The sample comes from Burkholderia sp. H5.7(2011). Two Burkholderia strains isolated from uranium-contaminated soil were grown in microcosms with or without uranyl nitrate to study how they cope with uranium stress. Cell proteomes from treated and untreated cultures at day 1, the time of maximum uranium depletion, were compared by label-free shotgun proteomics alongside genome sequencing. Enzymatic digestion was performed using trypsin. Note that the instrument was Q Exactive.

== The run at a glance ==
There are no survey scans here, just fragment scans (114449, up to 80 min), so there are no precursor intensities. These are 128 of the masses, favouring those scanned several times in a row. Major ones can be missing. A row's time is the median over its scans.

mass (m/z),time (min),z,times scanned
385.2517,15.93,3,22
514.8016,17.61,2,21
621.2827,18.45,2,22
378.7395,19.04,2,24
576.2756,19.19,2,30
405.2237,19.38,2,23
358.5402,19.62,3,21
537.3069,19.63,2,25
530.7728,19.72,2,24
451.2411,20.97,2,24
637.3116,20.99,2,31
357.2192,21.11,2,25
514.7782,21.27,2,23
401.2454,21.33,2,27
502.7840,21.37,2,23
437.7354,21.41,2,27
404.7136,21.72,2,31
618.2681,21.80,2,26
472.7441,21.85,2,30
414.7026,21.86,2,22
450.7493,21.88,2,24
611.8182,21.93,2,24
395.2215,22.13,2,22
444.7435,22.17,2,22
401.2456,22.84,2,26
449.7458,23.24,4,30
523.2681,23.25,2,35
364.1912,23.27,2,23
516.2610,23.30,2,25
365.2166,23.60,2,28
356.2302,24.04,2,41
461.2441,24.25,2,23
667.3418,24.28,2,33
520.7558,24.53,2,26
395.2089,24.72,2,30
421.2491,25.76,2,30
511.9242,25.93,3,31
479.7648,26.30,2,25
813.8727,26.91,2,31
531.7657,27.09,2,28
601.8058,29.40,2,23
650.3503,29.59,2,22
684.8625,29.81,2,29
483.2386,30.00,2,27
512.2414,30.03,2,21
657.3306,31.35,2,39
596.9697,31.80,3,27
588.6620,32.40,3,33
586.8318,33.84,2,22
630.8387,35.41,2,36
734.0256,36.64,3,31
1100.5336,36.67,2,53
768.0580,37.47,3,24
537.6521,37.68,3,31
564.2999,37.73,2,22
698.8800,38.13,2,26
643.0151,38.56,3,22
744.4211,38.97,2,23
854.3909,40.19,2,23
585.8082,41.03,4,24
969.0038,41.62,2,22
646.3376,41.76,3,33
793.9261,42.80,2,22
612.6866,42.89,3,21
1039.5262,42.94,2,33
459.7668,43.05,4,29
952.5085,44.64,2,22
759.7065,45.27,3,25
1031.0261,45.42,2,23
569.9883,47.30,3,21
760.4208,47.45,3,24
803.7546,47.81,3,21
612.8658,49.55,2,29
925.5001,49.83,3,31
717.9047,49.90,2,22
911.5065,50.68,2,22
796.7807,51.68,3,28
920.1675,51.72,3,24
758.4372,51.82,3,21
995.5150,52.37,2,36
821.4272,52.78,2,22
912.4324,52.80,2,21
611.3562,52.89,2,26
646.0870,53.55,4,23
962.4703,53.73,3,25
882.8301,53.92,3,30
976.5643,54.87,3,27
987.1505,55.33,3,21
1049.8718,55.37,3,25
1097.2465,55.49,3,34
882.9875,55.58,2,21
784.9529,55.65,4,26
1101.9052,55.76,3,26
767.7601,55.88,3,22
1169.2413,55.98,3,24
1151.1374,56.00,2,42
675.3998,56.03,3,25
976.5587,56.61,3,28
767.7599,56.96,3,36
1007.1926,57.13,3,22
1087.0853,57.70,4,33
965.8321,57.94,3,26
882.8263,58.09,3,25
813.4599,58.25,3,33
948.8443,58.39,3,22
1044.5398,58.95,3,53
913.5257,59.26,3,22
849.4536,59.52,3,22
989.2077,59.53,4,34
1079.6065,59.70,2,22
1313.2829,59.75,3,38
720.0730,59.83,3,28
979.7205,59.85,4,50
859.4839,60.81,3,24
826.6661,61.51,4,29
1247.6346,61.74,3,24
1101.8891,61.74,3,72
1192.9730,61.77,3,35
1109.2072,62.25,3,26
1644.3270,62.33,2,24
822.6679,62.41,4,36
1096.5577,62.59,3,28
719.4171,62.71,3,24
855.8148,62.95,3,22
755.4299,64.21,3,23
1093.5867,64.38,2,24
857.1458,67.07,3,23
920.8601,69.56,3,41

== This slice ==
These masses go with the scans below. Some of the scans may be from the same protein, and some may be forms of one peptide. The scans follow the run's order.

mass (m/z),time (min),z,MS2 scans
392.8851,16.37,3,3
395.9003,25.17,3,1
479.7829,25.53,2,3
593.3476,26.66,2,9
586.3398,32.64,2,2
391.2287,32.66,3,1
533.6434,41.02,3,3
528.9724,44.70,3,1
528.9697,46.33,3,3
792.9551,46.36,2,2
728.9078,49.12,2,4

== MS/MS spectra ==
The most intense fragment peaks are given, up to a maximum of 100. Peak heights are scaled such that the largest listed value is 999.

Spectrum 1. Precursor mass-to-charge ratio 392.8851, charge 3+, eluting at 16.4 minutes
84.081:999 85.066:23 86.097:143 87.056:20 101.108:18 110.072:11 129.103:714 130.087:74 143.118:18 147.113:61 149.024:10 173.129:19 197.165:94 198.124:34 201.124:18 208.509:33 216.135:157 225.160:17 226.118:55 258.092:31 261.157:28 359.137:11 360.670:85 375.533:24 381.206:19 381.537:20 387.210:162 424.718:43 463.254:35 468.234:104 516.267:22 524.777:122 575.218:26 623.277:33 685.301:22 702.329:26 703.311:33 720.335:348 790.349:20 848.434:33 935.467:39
Peak assignments: {"147.113": "y1", "261.157": "y2", "463.254": "y4", "623.277": "y5", "720.335": "y6", "360.670": "y6^2+", "848.434": "y7", "424.718": "y7^2+", "935.467": "y8", "468.234": "y8^2+", "524.777": "y9^2+", "129.103": "y1-18", "130.087": "y1-17", "702.329": "y6-18", "703.311": "y6-17", "516.267": "y9-17^2+", "225.160": "b2-17", "101.108": "a1", "387.210": "p-17^3+", "359.137": "PC(cam)T internal", "84.081": "imm K-17", "86.097": "imm L/I", "87.056": "imm N"}
Match: KISKPC(cam)TTNK - 99%

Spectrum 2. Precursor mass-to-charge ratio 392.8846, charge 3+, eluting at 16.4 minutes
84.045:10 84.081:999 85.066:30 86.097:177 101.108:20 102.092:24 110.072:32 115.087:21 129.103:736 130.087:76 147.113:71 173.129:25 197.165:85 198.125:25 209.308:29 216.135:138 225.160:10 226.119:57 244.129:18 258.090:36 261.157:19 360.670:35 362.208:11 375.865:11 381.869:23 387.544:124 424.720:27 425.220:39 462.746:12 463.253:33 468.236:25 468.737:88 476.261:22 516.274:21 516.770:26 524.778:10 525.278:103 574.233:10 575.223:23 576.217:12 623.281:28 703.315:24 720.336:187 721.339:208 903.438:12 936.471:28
Same precursor as scan 1 and at about the same time. Recurring here: scan 1's y2, y4, y5, y6, y6^2+, y7^2+, y8^2+ and y9^2+.
Peak assignments: {"147.113": "y1", "261.157": "y2", "362.208": "y3", "463.253": "y4", "623.281": "y5", "720.336": "y6", "360.670": "y6^2+", "424.720": "y7^2+", "468.236": "y8^2+", "524.778": "y9^2+", "129.103": "y1-18", "130.087": "y1-17", "244.129": "y2-17", "703.315": "y6-17", "225.160": "b2-17", "101.108": "a1", "574.233": "PC(cam)TTN internal", "84.081": "imm K-17", "86.097": "imm L/I"}
Match: KISKPC(cam)TTNK - 99%

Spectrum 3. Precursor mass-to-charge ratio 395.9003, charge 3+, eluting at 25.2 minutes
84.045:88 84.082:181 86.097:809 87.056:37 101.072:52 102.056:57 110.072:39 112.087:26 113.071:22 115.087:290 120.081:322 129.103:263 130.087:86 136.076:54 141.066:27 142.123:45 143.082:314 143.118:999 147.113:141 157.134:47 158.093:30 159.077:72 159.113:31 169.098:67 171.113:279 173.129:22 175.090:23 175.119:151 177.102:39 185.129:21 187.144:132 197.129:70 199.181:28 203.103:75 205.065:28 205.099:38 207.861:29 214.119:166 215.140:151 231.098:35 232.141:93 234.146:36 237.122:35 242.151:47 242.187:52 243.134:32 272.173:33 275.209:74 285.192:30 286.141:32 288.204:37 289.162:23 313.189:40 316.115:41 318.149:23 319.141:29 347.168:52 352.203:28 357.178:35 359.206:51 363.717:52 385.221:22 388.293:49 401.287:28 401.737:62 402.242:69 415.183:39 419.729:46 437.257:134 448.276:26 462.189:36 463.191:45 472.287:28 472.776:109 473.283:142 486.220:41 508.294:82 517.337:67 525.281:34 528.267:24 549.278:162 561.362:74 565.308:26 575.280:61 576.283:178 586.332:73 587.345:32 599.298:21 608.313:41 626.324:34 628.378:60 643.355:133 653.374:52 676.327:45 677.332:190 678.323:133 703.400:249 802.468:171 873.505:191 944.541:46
Peak assignments: {"147.113": "y1", "275.209": "y2", "388.293": "y3", "517.337": "y4", "703.400": "y5", "352.203": "y5^2+", "802.468": "y6", "401.737": "y6^2+", "873.505": "y7", "437.257": "y7^2+", "944.541": "y8", "472.776": "y8^2+", "508.294": "y9^2+", "171.113": "b2", "242.151": "b3", "313.189": "b4", "129.103": "y1-18", "130.087": "y1-17", "143.118": "a2", "285.192": "a4", "214.119": "AAA internal", "357.178": "AVE(cam) internal", "415.183": "VE(cam)E internal", "486.220": "AVE(cam)E internal", "528.267": "VE(cam)EL internal", "84.045": "imm E-18", "84.082": "imm K-17", "86.097": "imm L/I", "102.056": "imm E"}
Match: AVAAAVE(cam)ELKK - 85%

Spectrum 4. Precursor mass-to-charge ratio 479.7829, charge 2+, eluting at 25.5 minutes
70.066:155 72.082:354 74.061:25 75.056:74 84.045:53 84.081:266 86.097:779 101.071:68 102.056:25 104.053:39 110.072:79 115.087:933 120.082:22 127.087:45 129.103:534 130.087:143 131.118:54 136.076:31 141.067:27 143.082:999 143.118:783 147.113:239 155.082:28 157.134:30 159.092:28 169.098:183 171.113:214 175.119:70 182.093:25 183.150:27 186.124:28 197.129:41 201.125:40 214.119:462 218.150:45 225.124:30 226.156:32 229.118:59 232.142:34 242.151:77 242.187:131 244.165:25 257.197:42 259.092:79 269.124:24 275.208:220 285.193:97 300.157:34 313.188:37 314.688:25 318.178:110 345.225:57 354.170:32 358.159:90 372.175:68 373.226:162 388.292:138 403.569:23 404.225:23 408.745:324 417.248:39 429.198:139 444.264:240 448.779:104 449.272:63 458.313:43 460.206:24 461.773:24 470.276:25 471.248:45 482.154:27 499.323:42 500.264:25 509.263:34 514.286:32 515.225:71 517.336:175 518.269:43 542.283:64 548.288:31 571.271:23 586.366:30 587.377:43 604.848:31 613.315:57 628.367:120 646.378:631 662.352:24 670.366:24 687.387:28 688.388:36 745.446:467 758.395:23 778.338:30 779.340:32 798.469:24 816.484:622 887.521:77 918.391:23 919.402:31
Compared with scan 3, this peptide measures about 227.13 Da lighter. The peaks in common include scan 3's y1, y2, y3 and y4. Shifted by that mass: scan 3's y7 to 646.378 (y5 here).
Peak assignments: {"147.113": "y1", "275.208": "y2", "388.292": "y3", "517.336": "y4", "646.378": "y5", "745.446": "y6", "373.226": "y6^2+", "816.484": "y7", "408.745": "y7^2+", "887.521": "y8", "444.264": "y8^2+", "143.082": "b2", "214.119": "b3", "313.188": "b4", "571.271": "b6", "129.103": "y1-18", "130.087": "y1-17", "257.197": "y2-18", "499.323": "y4-18", "628.367": "y5-18", "314.688": "y5-18^2+", "798.469": "y7-18", "115.087": "a2", "186.124": "a3", "285.193": "a4", "143.118": "AV-28 internal", "171.113": "AV internal", "201.125": "VE-28 internal", "229.118": "VE internal", "242.151": "AAV internal", "242.187": "LK internal", "259.092": "EE internal", "300.157": "AVE internal", "358.159": "VEE internal", "372.175": "EEL internal", "429.198": "AVEE internal", "471.248": "VEEL internal", "72.082": "imm V", "84.045": "imm E-18", "84.081": "imm K-17", "86.097": "imm L/I", "102.056": "imm E"}
Match: AAAVEELKK - 99%

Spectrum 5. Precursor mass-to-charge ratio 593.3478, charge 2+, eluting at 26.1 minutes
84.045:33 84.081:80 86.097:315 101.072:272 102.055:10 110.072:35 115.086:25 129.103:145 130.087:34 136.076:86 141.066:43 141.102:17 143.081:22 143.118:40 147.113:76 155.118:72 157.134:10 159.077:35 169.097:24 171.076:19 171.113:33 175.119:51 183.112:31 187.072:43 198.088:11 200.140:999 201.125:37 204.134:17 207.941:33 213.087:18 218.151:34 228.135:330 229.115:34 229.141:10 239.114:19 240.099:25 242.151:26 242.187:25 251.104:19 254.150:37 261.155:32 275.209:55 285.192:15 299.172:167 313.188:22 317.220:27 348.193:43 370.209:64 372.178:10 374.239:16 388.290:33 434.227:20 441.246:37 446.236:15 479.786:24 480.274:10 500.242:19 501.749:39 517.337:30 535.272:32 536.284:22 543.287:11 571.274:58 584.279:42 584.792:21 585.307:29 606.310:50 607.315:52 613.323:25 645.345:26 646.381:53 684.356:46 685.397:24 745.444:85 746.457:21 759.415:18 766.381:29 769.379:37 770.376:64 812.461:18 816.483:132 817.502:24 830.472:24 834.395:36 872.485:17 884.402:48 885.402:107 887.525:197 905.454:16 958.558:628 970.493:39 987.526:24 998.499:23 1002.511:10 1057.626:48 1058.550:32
The same neutral mass as scan 3, at another charge. A modification may sit on another residue here, which would move the fragments between the two sites. Recurring here: that scan's y1, y2, y3 and y4.
Peak assignments: {"147.113": "y1", "275.209": "y2", "388.290": "y3", "517.337": "y4", "646.381": "y5", "745.444": "y6", "816.483": "y7", "887.525": "y8", "958.558": "y9", "479.786": "y9^2+", "1057.626": "y10", "228.135": "b2", "299.172": "b3", "370.209": "b4", "441.246": "b5", "129.103": "y1-18", "130.087": "y1-17", "101.072": "a1", "200.140": "a2", "115.086": "AA-28 internal", "143.081": "AA internal", "143.118": "VA-28 internal", "171.113": "VA internal", "242.151": "VAA internal", "242.187": "LK internal", "313.188": "VAAA internal", "372.178": "EEL internal", "84.045": "imm E-18", "84.081": "imm K-17", "86.097": "imm L/I", "102.055": "imm E", "229.141": "b2 isotope"}
Match: (cam)-AVAAAVEELKK - 85%

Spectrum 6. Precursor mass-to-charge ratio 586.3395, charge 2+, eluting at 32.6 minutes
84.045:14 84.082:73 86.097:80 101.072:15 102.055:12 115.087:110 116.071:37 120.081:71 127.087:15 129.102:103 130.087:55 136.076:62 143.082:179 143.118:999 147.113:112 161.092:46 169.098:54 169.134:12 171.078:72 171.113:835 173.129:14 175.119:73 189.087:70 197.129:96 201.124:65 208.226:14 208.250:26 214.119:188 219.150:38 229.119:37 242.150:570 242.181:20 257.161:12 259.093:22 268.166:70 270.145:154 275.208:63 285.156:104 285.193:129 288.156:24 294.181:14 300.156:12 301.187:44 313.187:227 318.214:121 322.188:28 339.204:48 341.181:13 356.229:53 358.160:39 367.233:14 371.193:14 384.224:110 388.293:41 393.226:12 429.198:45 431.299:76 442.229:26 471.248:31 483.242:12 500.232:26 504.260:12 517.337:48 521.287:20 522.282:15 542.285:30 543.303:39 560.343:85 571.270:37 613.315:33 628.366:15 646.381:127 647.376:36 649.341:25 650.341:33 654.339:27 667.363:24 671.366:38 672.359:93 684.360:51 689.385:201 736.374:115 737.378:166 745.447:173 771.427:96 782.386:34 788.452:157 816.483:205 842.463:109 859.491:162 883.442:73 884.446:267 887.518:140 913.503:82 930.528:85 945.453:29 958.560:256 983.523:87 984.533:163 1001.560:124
Compared with scan 3, this peptide measures about 14.01 Da lighter. Shared peaks include scan 3's b2, b3, b4 and y1. Shifted by that mass: scan 3's y5 to 689.385, y6 to 788.452, y7 to 859.491, y8 to 930.528.
Peak assignments: {"147.113": "y1", "318.214": "y2", "431.299": "y3", "560.343": "y4", "689.385": "y5", "788.452": "y6", "859.491": "y7", "930.528": "y8", "1001.560": "y9", "171.113": "b2", "242.150": "b3", "313.187": "b4", "384.224": "b5", "129.102": "y1-18", "130.087": "y1-17", "301.187": "y2-17", "672.359": "y5-17", "771.427": "y6-17", "842.463": "y7-17", "913.503": "y8-17", "984.533": "y9-17", "143.118": "a2", "285.193": "a4", "356.229": "a5", "115.087": "AA-28 internal", "143.082": "AA internal", "201.124": "VE-28 internal", "214.119": "AAA internal", "229.119": "VE internal", "259.093": "EE internal", "300.156": "AVE internal", "358.160": "VEE internal", "371.193": "AAVE internal", "429.198": "AVEE internal", "471.248": "VEEL internal", "84.045": "imm E-18", "84.082": "imm K-17", "86.097": "imm L/I", "102.055": "imm E"}
Match: AVAAAVEELK(carb)K - 90%

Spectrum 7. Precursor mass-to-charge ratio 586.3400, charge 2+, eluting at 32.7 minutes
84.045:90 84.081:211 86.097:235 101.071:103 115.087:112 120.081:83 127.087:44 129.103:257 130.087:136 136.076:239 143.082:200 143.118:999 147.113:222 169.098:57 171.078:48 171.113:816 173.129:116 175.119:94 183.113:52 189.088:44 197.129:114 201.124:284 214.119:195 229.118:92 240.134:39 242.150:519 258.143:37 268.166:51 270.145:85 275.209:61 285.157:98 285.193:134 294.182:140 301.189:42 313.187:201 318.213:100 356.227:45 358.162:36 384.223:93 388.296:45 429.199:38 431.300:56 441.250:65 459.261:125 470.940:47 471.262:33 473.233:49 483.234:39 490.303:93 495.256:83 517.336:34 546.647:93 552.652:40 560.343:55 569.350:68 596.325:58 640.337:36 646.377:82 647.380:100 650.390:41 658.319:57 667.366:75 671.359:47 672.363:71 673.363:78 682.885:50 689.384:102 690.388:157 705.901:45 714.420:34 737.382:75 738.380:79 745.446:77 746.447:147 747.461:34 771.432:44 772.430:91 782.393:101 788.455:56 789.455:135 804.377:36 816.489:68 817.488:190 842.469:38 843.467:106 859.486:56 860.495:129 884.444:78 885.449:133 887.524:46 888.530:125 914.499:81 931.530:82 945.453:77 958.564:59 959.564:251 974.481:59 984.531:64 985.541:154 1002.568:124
The same precursor as scan 6 and at about the same time. The peaks in common include that scan's b5, y1, y2, y3, y4, y5, y6 and y7.
Peak assignments: {"147.113": "y1", "318.213": "y2", "431.300": "y3", "560.343": "y4", "689.384": "y5", "788.455": "y6", "859.486": "y7", "171.113": "b2", "242.150": "b3", "313.187": "b4", "384.223": "b5", "129.103": "y1-18", "130.087": "y1-17", "301.189": "y2-17", "672.363": "y5-17", "771.432": "y6-17", "842.469": "y7-17", "984.531": "y9-17", "143.118": "a2", "285.193": "a4", "356.227": "a5", "214.119": "AAA internal", "358.162": "VEE internal", "429.199": "AVEE internal", "84.045": "imm E-18", "84.081": "imm K-17", "86.097": "imm L/I"}
Match: AVAAAVEELK(carb)K - 90%

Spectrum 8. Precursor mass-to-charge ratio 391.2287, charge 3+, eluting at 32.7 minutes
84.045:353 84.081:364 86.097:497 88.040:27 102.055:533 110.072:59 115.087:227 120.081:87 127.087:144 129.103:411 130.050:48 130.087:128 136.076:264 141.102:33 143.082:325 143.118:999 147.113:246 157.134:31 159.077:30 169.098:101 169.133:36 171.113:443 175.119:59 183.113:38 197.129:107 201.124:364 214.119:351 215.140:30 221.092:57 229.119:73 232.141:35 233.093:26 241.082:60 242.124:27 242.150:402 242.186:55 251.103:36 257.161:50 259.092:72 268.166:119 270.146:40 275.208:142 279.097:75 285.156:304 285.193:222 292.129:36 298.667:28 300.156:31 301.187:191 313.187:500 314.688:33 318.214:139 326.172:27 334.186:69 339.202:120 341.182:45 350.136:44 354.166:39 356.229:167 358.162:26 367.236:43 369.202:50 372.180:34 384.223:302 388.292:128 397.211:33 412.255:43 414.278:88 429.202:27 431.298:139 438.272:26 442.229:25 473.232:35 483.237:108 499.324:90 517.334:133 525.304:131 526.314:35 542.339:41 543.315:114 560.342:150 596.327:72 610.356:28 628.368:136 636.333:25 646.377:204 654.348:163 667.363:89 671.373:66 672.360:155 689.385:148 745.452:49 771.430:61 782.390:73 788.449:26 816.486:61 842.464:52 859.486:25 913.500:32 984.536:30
The same neutral mass as scan 6, at another charge and at about the same time. Shared peaks include scan 6's b5, y1, y2, y3, y4, y5, y6 and y7.
Peak assignments: {"147.113": "y1", "318.214": "y2", "431.298": "y3", "560.342": "y4", "689.385": "y5", "788.449": "y6", "859.486": "y7", "171.113": "b2", "242.150": "b3", "313.187": "b4", "384.223": "b5", "129.103": "y1-18", "130.087": "y1-17", "301.187": "y2-17", "543.315": "y4-17", "671.373": "y5-18", "672.360": "y5-17", "771.430": "y6-17", "842.464": "y7-17", "913.500": "y8-17", "984.536": "y9-17", "143.118": "a2", "285.193": "a4", "356.229": "a5", "214.119": "AAA internal", "300.156": "AVE internal", "354.166": "EEL-18 internal", "358.162": "VEE internal", "372.180": "EEL internal", "429.202": "AVEE internal", "84.045": "imm E-18", "84.081": "imm K-17", "86.097": "imm L/I", "102.055": "imm E"}
Match: AVAAAVEELK(carb)K - 90%

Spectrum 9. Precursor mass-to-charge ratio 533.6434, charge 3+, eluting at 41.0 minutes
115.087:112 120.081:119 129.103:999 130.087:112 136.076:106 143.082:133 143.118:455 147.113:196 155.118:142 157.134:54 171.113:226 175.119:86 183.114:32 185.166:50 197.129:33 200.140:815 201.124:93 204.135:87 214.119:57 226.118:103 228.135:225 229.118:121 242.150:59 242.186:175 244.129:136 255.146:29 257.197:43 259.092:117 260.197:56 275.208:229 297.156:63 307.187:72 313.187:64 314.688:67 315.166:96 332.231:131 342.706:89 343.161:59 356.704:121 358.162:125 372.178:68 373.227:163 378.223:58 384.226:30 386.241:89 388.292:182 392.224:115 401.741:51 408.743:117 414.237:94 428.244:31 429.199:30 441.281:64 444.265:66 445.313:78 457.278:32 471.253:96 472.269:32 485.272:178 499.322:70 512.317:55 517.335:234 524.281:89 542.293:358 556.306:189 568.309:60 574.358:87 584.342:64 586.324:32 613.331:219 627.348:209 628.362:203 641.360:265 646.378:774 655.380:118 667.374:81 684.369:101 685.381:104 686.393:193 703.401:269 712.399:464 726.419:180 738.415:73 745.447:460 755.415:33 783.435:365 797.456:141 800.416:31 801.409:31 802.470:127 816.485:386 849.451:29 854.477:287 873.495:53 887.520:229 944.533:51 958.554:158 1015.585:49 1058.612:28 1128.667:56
Relative to scan 5, this peptide measures about 413.23 Da heavier. Shared peaks include that scan's y2, y3, y4, y5, y6, y7, y8 and y9. Moved by the same mass, divided by the ion's charge: scan 5's b2 to 641.360 (b6 here), b3 to 712.399 (b7 here), b4 to 783.435 (b8 here), b5 to 854.477 (b9 here), y9^2+ to 686.393 (y13^2+ here).
Peak assignments: {"147.113": "y1", "275.208": "y2", "388.292": "y3", "517.335": "y4", "646.378": "y5", "745.447": "y6", "373.227": "y6^2+", "816.485": "y7", "408.743": "y7^2+", "887.520": "y8", "444.265": "y8^2+", "958.554": "y9", "1128.667": "y11", "686.393": "y13^2+", "228.135": "b2", "343.161": "b3", "471.253": "b4", "542.293": "b5", "641.360": "b6", "712.399": "b7", "356.704": "b7^2+", "783.435": "b8", "392.224": "b8^2+", "854.477": "b9", "129.103": "y1-18", "130.087": "y1-17", "257.197": "y2-18", "499.322": "y4-18", "628.362": "y5-18", "314.688": "y5-18^2+", "524.281": "b5-18", "200.140": "a2", "315.166": "a3", "115.087": "AA-28 internal", "143.082": "AA internal", "143.118": "AV-28 internal", "171.113": "AV internal", "201.124": "ID-28 internal", "214.119": "AAA internal", "229.118": "ID internal", "242.150": "AVA internal", "242.186": "LK internal", "244.129": "DK internal", "259.092": "EE internal", "313.187": "AVAA internal", "358.162": "VEE internal", "372.178": "EEL internal", "414.237": "DKAV internal", "429.199": "AVEE internal"}
Match: (cam)-GIDKAVAAAVEELKK - 70%

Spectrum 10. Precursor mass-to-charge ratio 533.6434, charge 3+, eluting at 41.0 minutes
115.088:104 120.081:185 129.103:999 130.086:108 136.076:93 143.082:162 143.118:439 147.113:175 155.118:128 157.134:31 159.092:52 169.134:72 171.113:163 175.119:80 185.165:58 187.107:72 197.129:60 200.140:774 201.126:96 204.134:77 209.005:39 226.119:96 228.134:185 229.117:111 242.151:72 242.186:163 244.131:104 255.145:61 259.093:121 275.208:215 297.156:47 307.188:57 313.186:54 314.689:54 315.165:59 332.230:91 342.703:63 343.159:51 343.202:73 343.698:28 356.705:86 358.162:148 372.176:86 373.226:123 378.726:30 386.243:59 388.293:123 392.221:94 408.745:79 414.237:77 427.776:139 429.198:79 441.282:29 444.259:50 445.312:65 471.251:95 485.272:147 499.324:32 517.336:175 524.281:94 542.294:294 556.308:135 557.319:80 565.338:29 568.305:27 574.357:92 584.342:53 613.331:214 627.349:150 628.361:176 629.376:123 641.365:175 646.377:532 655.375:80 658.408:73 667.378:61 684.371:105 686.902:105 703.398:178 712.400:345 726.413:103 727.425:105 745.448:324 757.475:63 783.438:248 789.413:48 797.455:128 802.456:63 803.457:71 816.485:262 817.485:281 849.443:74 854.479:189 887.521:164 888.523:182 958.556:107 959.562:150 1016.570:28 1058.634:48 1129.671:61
Against scan 5, the neutral mass is about 413.23 Da heavier. Shared peaks include scan 5's y2, y3, y4, y5, y6, y7, y8 and y9. Moved by the same mass: scan 5's b2 to 641.365 (b6 here), b3 to 712.400 (b7 here), b4 to 783.438 (b8 here), b5 to 854.479 (b9 here).
Peak assignments: {"147.113": "y1", "275.208": "y2", "388.293": "y3", "517.336": "y4", "646.377": "y5", "745.448": "y6", "373.226": "y6^2+", "816.485": "y7", "408.745": "y7^2+", "887.521": "y8", "444.259": "y8^2+", "958.556": "y9", "228.134": "b2", "343.159": "b3", "471.251": "b4", "542.294": "b5", "641.365": "b6", "712.400": "b7", "356.705": "b7^2+", "783.438": "b8", "392.221": "b8^2+", "854.479": "b9", "129.103": "y1-18", "130.086": "y1-17", "499.324": "y4-18", "628.361": "y5-18", "314.689": "y5-18^2+", "524.281": "b5-18", "200.140": "a2", "315.165": "a3", "115.088": "AA-28 internal", "143.082": "AA internal", "143.118": "AV-28 internal", "171.113": "AV internal", "201.126": "ID-28 internal", "229.117": "ID internal", "242.151": "AVA internal", "242.186": "LK internal", "244.131": "DK internal", "259.093": "EE internal", "313.186": "AVAA internal", "358.162": "VEE internal", "372.176": "EEL internal", "414.237": "DKAV internal", "429.198": "AVEE internal", "888.523": "y8 isotope"}
Match: (cam)-GIDKAVAAAVEELKK - 55%; GID(cam)KAVAAAVEELKK - 15%

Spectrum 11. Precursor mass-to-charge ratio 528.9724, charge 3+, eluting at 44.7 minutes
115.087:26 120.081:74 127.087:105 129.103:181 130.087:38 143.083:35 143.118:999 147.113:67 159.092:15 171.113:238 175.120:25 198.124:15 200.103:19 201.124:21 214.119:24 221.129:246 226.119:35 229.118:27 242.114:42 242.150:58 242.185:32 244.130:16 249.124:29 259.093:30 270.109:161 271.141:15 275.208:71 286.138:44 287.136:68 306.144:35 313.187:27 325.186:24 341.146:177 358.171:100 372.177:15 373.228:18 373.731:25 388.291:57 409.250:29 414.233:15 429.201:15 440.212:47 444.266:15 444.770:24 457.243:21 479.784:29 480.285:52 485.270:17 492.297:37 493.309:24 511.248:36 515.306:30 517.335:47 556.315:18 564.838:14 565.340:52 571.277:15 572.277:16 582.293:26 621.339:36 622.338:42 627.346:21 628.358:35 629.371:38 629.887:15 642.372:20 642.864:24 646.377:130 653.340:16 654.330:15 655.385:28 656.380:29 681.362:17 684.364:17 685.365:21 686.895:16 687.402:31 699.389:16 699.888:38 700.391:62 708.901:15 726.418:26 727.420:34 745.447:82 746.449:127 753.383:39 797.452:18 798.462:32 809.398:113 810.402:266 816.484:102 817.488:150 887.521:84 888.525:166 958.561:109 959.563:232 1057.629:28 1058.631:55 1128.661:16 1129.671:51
Compared with scan 5, the neutral mass is about 399.21 Da heavier. Recurring here: that scan's y4, y5, y6, y7, y8, y9, y9^2+ and y10. Moved by the same mass: scan 5's b2 to 627.346 (b6 here).
Peak assignments: {"147.113": "y1", "275.208": "y2", "388.291": "y3", "517.335": "y4", "646.377": "y5", "745.447": "y6", "373.228": "y6^2+", "816.484": "y7", "887.521": "y8", "444.266": "y8^2+", "958.561": "y9", "479.784": "y9^2+", "1057.629": "y10", "1128.661": "y11", "564.838": "y11^2+", "171.113": "b2", "286.138": "b3", "457.243": "b4", "627.346": "b6", "129.103": "y1-18", "130.087": "y1-17", "556.315": "y11-17^2+", "699.389": "y13-17^2+", "440.212": "b4-17", "511.248": "b5-17", "681.362": "b7-17", "143.118": "a2", "214.119": "AAA internal", "242.150": "AVA internal", "313.187": "AVAA internal", "358.171": "DK(carb)A internal", "372.177": "EEL internal", "429.201": "AVEE internal"}
Match: GIDK(carb)AVAAAVEELKK - 85%

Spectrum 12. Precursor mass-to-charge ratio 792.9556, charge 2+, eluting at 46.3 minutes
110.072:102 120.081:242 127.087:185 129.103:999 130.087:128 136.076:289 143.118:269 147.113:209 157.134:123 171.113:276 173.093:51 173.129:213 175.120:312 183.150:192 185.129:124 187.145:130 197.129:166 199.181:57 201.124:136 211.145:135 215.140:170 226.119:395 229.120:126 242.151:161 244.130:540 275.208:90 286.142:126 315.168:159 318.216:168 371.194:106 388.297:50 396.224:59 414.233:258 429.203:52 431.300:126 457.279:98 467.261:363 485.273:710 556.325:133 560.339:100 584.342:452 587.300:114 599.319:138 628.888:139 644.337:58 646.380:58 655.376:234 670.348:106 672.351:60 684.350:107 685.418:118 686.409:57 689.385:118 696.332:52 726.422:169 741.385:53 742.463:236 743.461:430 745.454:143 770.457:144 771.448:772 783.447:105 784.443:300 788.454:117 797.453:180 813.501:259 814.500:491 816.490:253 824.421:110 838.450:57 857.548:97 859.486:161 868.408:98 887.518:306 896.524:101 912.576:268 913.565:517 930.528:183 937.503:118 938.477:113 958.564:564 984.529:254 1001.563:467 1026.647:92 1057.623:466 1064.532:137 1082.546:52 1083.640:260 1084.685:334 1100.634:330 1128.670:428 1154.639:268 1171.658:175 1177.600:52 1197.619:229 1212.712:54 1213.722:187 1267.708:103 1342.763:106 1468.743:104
The same neutral mass as scan 11, at another charge, but 2 min later. A modification may sit on another residue here, which would move the fragments between the two sites. Recurring here: scan 11's b2, b3 and y1.
Peak assignments: {"147.113": "y1", "318.216": "y2", "431.300": "y3", "560.339": "y4", "689.385": "y5", "788.454": "y6", "859.486": "y7", "930.528": "y8", "1001.563": "y9", "1100.634": "y10", "1171.658": "y11", "171.113": "b2", "286.142": "b3", "414.233": "b4", "485.273": "b5", "584.342": "b6", "655.376": "b7", "726.422": "b8", "797.453": "b9", "896.524": "b10", "1267.708": "b13", "129.103": "y1-18", "130.087": "y1-17", "672.351": "y5-17", "984.529": "y9-17", "1154.639": "y11-17", "396.224": "b4-18", "467.261": "b5-18", "143.118": "a2", "457.279": "a5", "784.443": "p-17^2+", "242.151": "AVA internal", "315.168": "DKA internal", "371.194": "AAVE internal"}
Match: GIDKAVAAAVEELK(carb)K - 85%

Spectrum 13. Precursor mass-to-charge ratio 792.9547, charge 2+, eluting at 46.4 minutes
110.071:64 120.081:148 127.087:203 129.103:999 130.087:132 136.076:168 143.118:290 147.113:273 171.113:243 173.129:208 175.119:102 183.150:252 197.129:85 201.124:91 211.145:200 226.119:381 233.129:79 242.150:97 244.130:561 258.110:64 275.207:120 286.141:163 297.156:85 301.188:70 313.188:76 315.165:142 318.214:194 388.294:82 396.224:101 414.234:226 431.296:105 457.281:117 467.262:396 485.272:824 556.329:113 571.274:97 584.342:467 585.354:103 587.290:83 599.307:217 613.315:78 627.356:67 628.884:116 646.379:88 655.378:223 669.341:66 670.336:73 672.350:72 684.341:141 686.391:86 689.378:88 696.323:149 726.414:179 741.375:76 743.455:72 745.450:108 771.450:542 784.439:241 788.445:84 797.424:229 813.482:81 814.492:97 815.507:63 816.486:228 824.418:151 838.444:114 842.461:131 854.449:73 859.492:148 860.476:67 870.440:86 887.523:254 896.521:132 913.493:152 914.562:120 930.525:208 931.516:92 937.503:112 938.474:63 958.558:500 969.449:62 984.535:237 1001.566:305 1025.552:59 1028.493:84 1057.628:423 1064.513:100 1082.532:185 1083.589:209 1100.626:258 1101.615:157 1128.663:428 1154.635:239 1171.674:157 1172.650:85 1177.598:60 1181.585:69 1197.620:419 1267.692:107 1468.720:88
The same neutral mass as scan 11, in a different charge state, but 2 min later. A modification may sit on another residue here, which would move the fragments between the two sites. The peaks in common include that scan's b2, b3 and y1.
Peak assignments: {"147.113": "y1", "318.214": "y2", "431.296": "y3", "689.378": "y5", "788.445": "y6", "859.492": "y7", "930.525": "y8", "1001.566": "y9", "1100.626": "y10", "1171.674": "y11", "171.113": "b2", "286.141": "b3", "414.234": "b4", "485.272": "b5", "584.342": "b6", "655.378": "b7", "726.414": "b8", "896.521": "b10", "1025.552": "b11", "1267.692": "b13", "129.103": "y1-18", "130.087": "y1-17", "301.188": "y2-17", "672.350": "y5-17", "842.461": "y7-17", "913.493": "y8-17", "984.535": "y9-17", "1154.635": "y11-17", "396.224": "b4-18", "467.262": "b5-18", "143.118": "a2", "784.439": "p-17^2+", "242.150": "AVA internal", "313.188": "AVAA internal", "315.165": "DKA internal"}
Match: GIDKAVAAAVEELK(carb)K - 90%

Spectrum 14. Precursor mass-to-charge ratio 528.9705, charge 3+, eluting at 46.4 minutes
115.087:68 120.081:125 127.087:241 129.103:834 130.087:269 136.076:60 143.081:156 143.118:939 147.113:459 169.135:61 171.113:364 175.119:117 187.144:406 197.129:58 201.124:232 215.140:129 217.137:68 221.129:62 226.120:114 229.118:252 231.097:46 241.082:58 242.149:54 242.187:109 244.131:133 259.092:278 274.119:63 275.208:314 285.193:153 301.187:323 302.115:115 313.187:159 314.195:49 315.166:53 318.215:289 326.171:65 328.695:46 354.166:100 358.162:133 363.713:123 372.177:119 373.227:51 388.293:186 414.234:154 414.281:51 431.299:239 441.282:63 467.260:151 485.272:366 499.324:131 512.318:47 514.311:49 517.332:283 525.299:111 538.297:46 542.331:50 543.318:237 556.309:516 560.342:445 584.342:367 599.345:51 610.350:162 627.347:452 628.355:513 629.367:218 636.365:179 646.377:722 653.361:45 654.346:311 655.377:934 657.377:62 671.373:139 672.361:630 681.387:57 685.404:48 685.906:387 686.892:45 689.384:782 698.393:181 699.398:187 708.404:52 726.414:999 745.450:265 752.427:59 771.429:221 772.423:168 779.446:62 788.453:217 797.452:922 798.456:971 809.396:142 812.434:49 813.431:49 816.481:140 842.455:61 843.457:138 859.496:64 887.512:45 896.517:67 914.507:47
The same neutral mass as scan 13, at another charge and at about the same time. The peaks in common include scan 13's b8, b10, y1, y2, y3, y5, y6 and y7.
Peak assignments: {"147.113": "y1", "318.215": "y2", "431.299": "y3", "560.342": "y4", "689.384": "y5", "788.453": "y6", "859.496": "y7", "171.113": "b2", "414.234": "b4", "485.272": "b5", "584.342": "b6", "655.377": "b7", "726.414": "b8", "363.713": "b8^2+", "797.452": "b9", "896.517": "b10", "129.103": "y1-18", "130.087": "y1-17", "301.187": "y2-17", "542.331": "y4-18", "543.318": "y4-17", "671.373": "y5-18", "672.361": "y5-17", "771.429": "y6-17", "842.455": "y7-17", "467.260": "b5-18", "708.404": "b8-18", "779.446": "b9-18", "143.118": "a2", "115.087": "AA-28 internal", "143.081": "AA internal", "201.124": "ID-28 internal", "229.118": "ID internal", "231.097": "EE-28 internal", "241.082": "EE-18 internal", "242.149": "AVA internal", "244.131": "DK internal", "259.092": "EE internal", "285.193": "LK(carb) internal", "313.187": "AVAA internal", "315.166": "DKA internal", "354.166": "EEL-18 internal", "358.162": "VEE internal", "372.177": "EEL internal"}
Match: GIDKAVAAAVEELK(carb)K - 90%

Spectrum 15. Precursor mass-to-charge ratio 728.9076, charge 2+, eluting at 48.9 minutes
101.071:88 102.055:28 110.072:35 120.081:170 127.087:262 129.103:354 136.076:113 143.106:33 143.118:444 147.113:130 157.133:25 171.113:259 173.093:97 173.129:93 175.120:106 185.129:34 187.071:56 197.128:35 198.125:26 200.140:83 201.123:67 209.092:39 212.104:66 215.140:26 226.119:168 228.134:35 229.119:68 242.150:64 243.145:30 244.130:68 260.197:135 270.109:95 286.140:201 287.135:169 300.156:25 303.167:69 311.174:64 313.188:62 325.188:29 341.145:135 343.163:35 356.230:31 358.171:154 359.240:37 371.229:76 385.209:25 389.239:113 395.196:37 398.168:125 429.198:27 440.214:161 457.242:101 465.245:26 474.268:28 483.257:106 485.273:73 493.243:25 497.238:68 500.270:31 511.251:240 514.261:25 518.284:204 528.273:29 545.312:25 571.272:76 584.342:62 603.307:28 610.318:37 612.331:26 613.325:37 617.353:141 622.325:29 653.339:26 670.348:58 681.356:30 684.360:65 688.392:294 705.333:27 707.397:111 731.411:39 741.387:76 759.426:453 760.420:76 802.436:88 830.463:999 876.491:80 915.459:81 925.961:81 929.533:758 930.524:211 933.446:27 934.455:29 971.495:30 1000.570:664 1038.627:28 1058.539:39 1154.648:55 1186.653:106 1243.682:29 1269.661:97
Compared with scan 14, the neutral mass is about 128.09 Da lighter. Shared peaks include scan 14's b2 and y1. Moved by the same mass: that scan's b4 to 286.140 (b3 here).
Peak assignments: {"147.113": "y1", "260.197": "y2", "389.239": "y3", "518.284": "y4", "617.353": "y5", "688.392": "y6", "759.426": "y7", "830.463": "y8", "929.533": "y9", "1000.570": "y10", "171.113": "b2", "286.140": "b3", "457.242": "b4", "129.103": "y1-18", "371.229": "y3-18", "500.270": "y4-18", "1154.648": "y11-17", "1269.661": "y12-17", "440.214": "b4-17", "511.251": "b5-17", "610.318": "b6-17", "681.356": "b7-17", "143.118": "a2", "201.123": "ID-28 internal", "229.119": "ID internal", "242.150": "AVA internal", "243.145": "K(carb)A internal", "287.135": "DK(carb) internal", "300.156": "AVE internal", "313.188": "AVAA internal", "358.171": "DK(carb)A internal", "429.198": "AVEE internal", "102.055": "imm E"}
Match: GIDK(carb)AVAAAVEELK - 90%

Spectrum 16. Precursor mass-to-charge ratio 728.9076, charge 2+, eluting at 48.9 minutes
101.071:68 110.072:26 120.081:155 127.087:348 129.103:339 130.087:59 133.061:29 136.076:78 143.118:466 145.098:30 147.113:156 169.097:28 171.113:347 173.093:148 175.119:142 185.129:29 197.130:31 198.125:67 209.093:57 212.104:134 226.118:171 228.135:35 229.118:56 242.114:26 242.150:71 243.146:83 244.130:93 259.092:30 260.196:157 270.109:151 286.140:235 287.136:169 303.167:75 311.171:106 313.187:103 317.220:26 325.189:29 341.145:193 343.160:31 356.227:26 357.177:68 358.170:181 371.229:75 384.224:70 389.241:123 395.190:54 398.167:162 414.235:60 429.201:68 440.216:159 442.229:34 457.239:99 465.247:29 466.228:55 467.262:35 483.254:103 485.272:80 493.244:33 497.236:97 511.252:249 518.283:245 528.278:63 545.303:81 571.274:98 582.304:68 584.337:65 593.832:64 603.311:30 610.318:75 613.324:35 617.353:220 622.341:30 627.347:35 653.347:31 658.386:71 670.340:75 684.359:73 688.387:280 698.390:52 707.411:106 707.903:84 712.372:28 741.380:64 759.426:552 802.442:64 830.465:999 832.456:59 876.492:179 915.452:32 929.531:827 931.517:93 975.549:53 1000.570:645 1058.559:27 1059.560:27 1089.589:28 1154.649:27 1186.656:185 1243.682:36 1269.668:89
Same precursor as scan 15 and at about the same time. Recurring here: scan 15's y3, y4, y5, y6, y7, y8, y9 and y10.
Peak assignments: {"147.113": "y1", "260.196": "y2", "389.241": "y3", "518.283": "y4", "617.353": "y5", "688.387": "y6", "759.426": "y7", "830.465": "y8", "929.531": "y9", "1000.570": "y10", "171.113": "b2", "286.140": "b3", "457.239": "b4", "528.278": "b5", "627.347": "b6", "698.390": "b7", "129.103": "y1-18", "130.087": "y1-17", "371.229": "y3-18", "1154.649": "y11-17", "1269.668": "y12-17", "440.216": "b4-17", "511.252": "b5-17", "610.318": "b6-17", "143.118": "a2", "229.118": "ID internal", "242.150": "AVA internal", "243.146": "K(carb)A internal", "259.092": "EE internal", "287.136": "DK(carb) internal", "313.187": "AVAA internal", "358.170": "DK(carb)A internal", "429.201": "AVEE internal"}
Match: GIDK(carb)AVAAAVEELK - 90%

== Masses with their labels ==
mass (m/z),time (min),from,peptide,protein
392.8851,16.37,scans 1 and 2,KISKPC(cam)TTNK,groEL
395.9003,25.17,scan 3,AVAAAVE(cam)ELKK,groEL
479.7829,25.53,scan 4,AAAVEELKK,groEL
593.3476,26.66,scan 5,(cam)-AVAAAVEELKK,groEL
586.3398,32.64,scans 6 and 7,AVAAAVEELK(carb)K,groEL
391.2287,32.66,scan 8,AVAAAVEELK(carb)K,groEL
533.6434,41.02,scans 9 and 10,(cam)-GIDKAVAAAVEELKK (uncertain),"groEL, if the peptide is right"
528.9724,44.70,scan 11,GIDK(carb)AVAAAVEELKK,groEL
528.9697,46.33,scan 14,GIDKAVAAAVEELK(carb)K,groEL
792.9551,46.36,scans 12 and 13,GIDKAVAAAVEELK(carb)K,groEL
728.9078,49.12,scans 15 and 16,GIDK(carb)AVAAAVEELK,groEL

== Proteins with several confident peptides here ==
- Scans 1, 2, 3, 4, 5, 6, 7, 8, 11, 12, 13, 14, 15 and 16: 5 peptides of Chaperonin GroEL (groEL, Q9ZFE0, Burkholderia cepacia). These scans cover residues 119-142 of its 546 residues. Scans 9 and 10 may belong here too.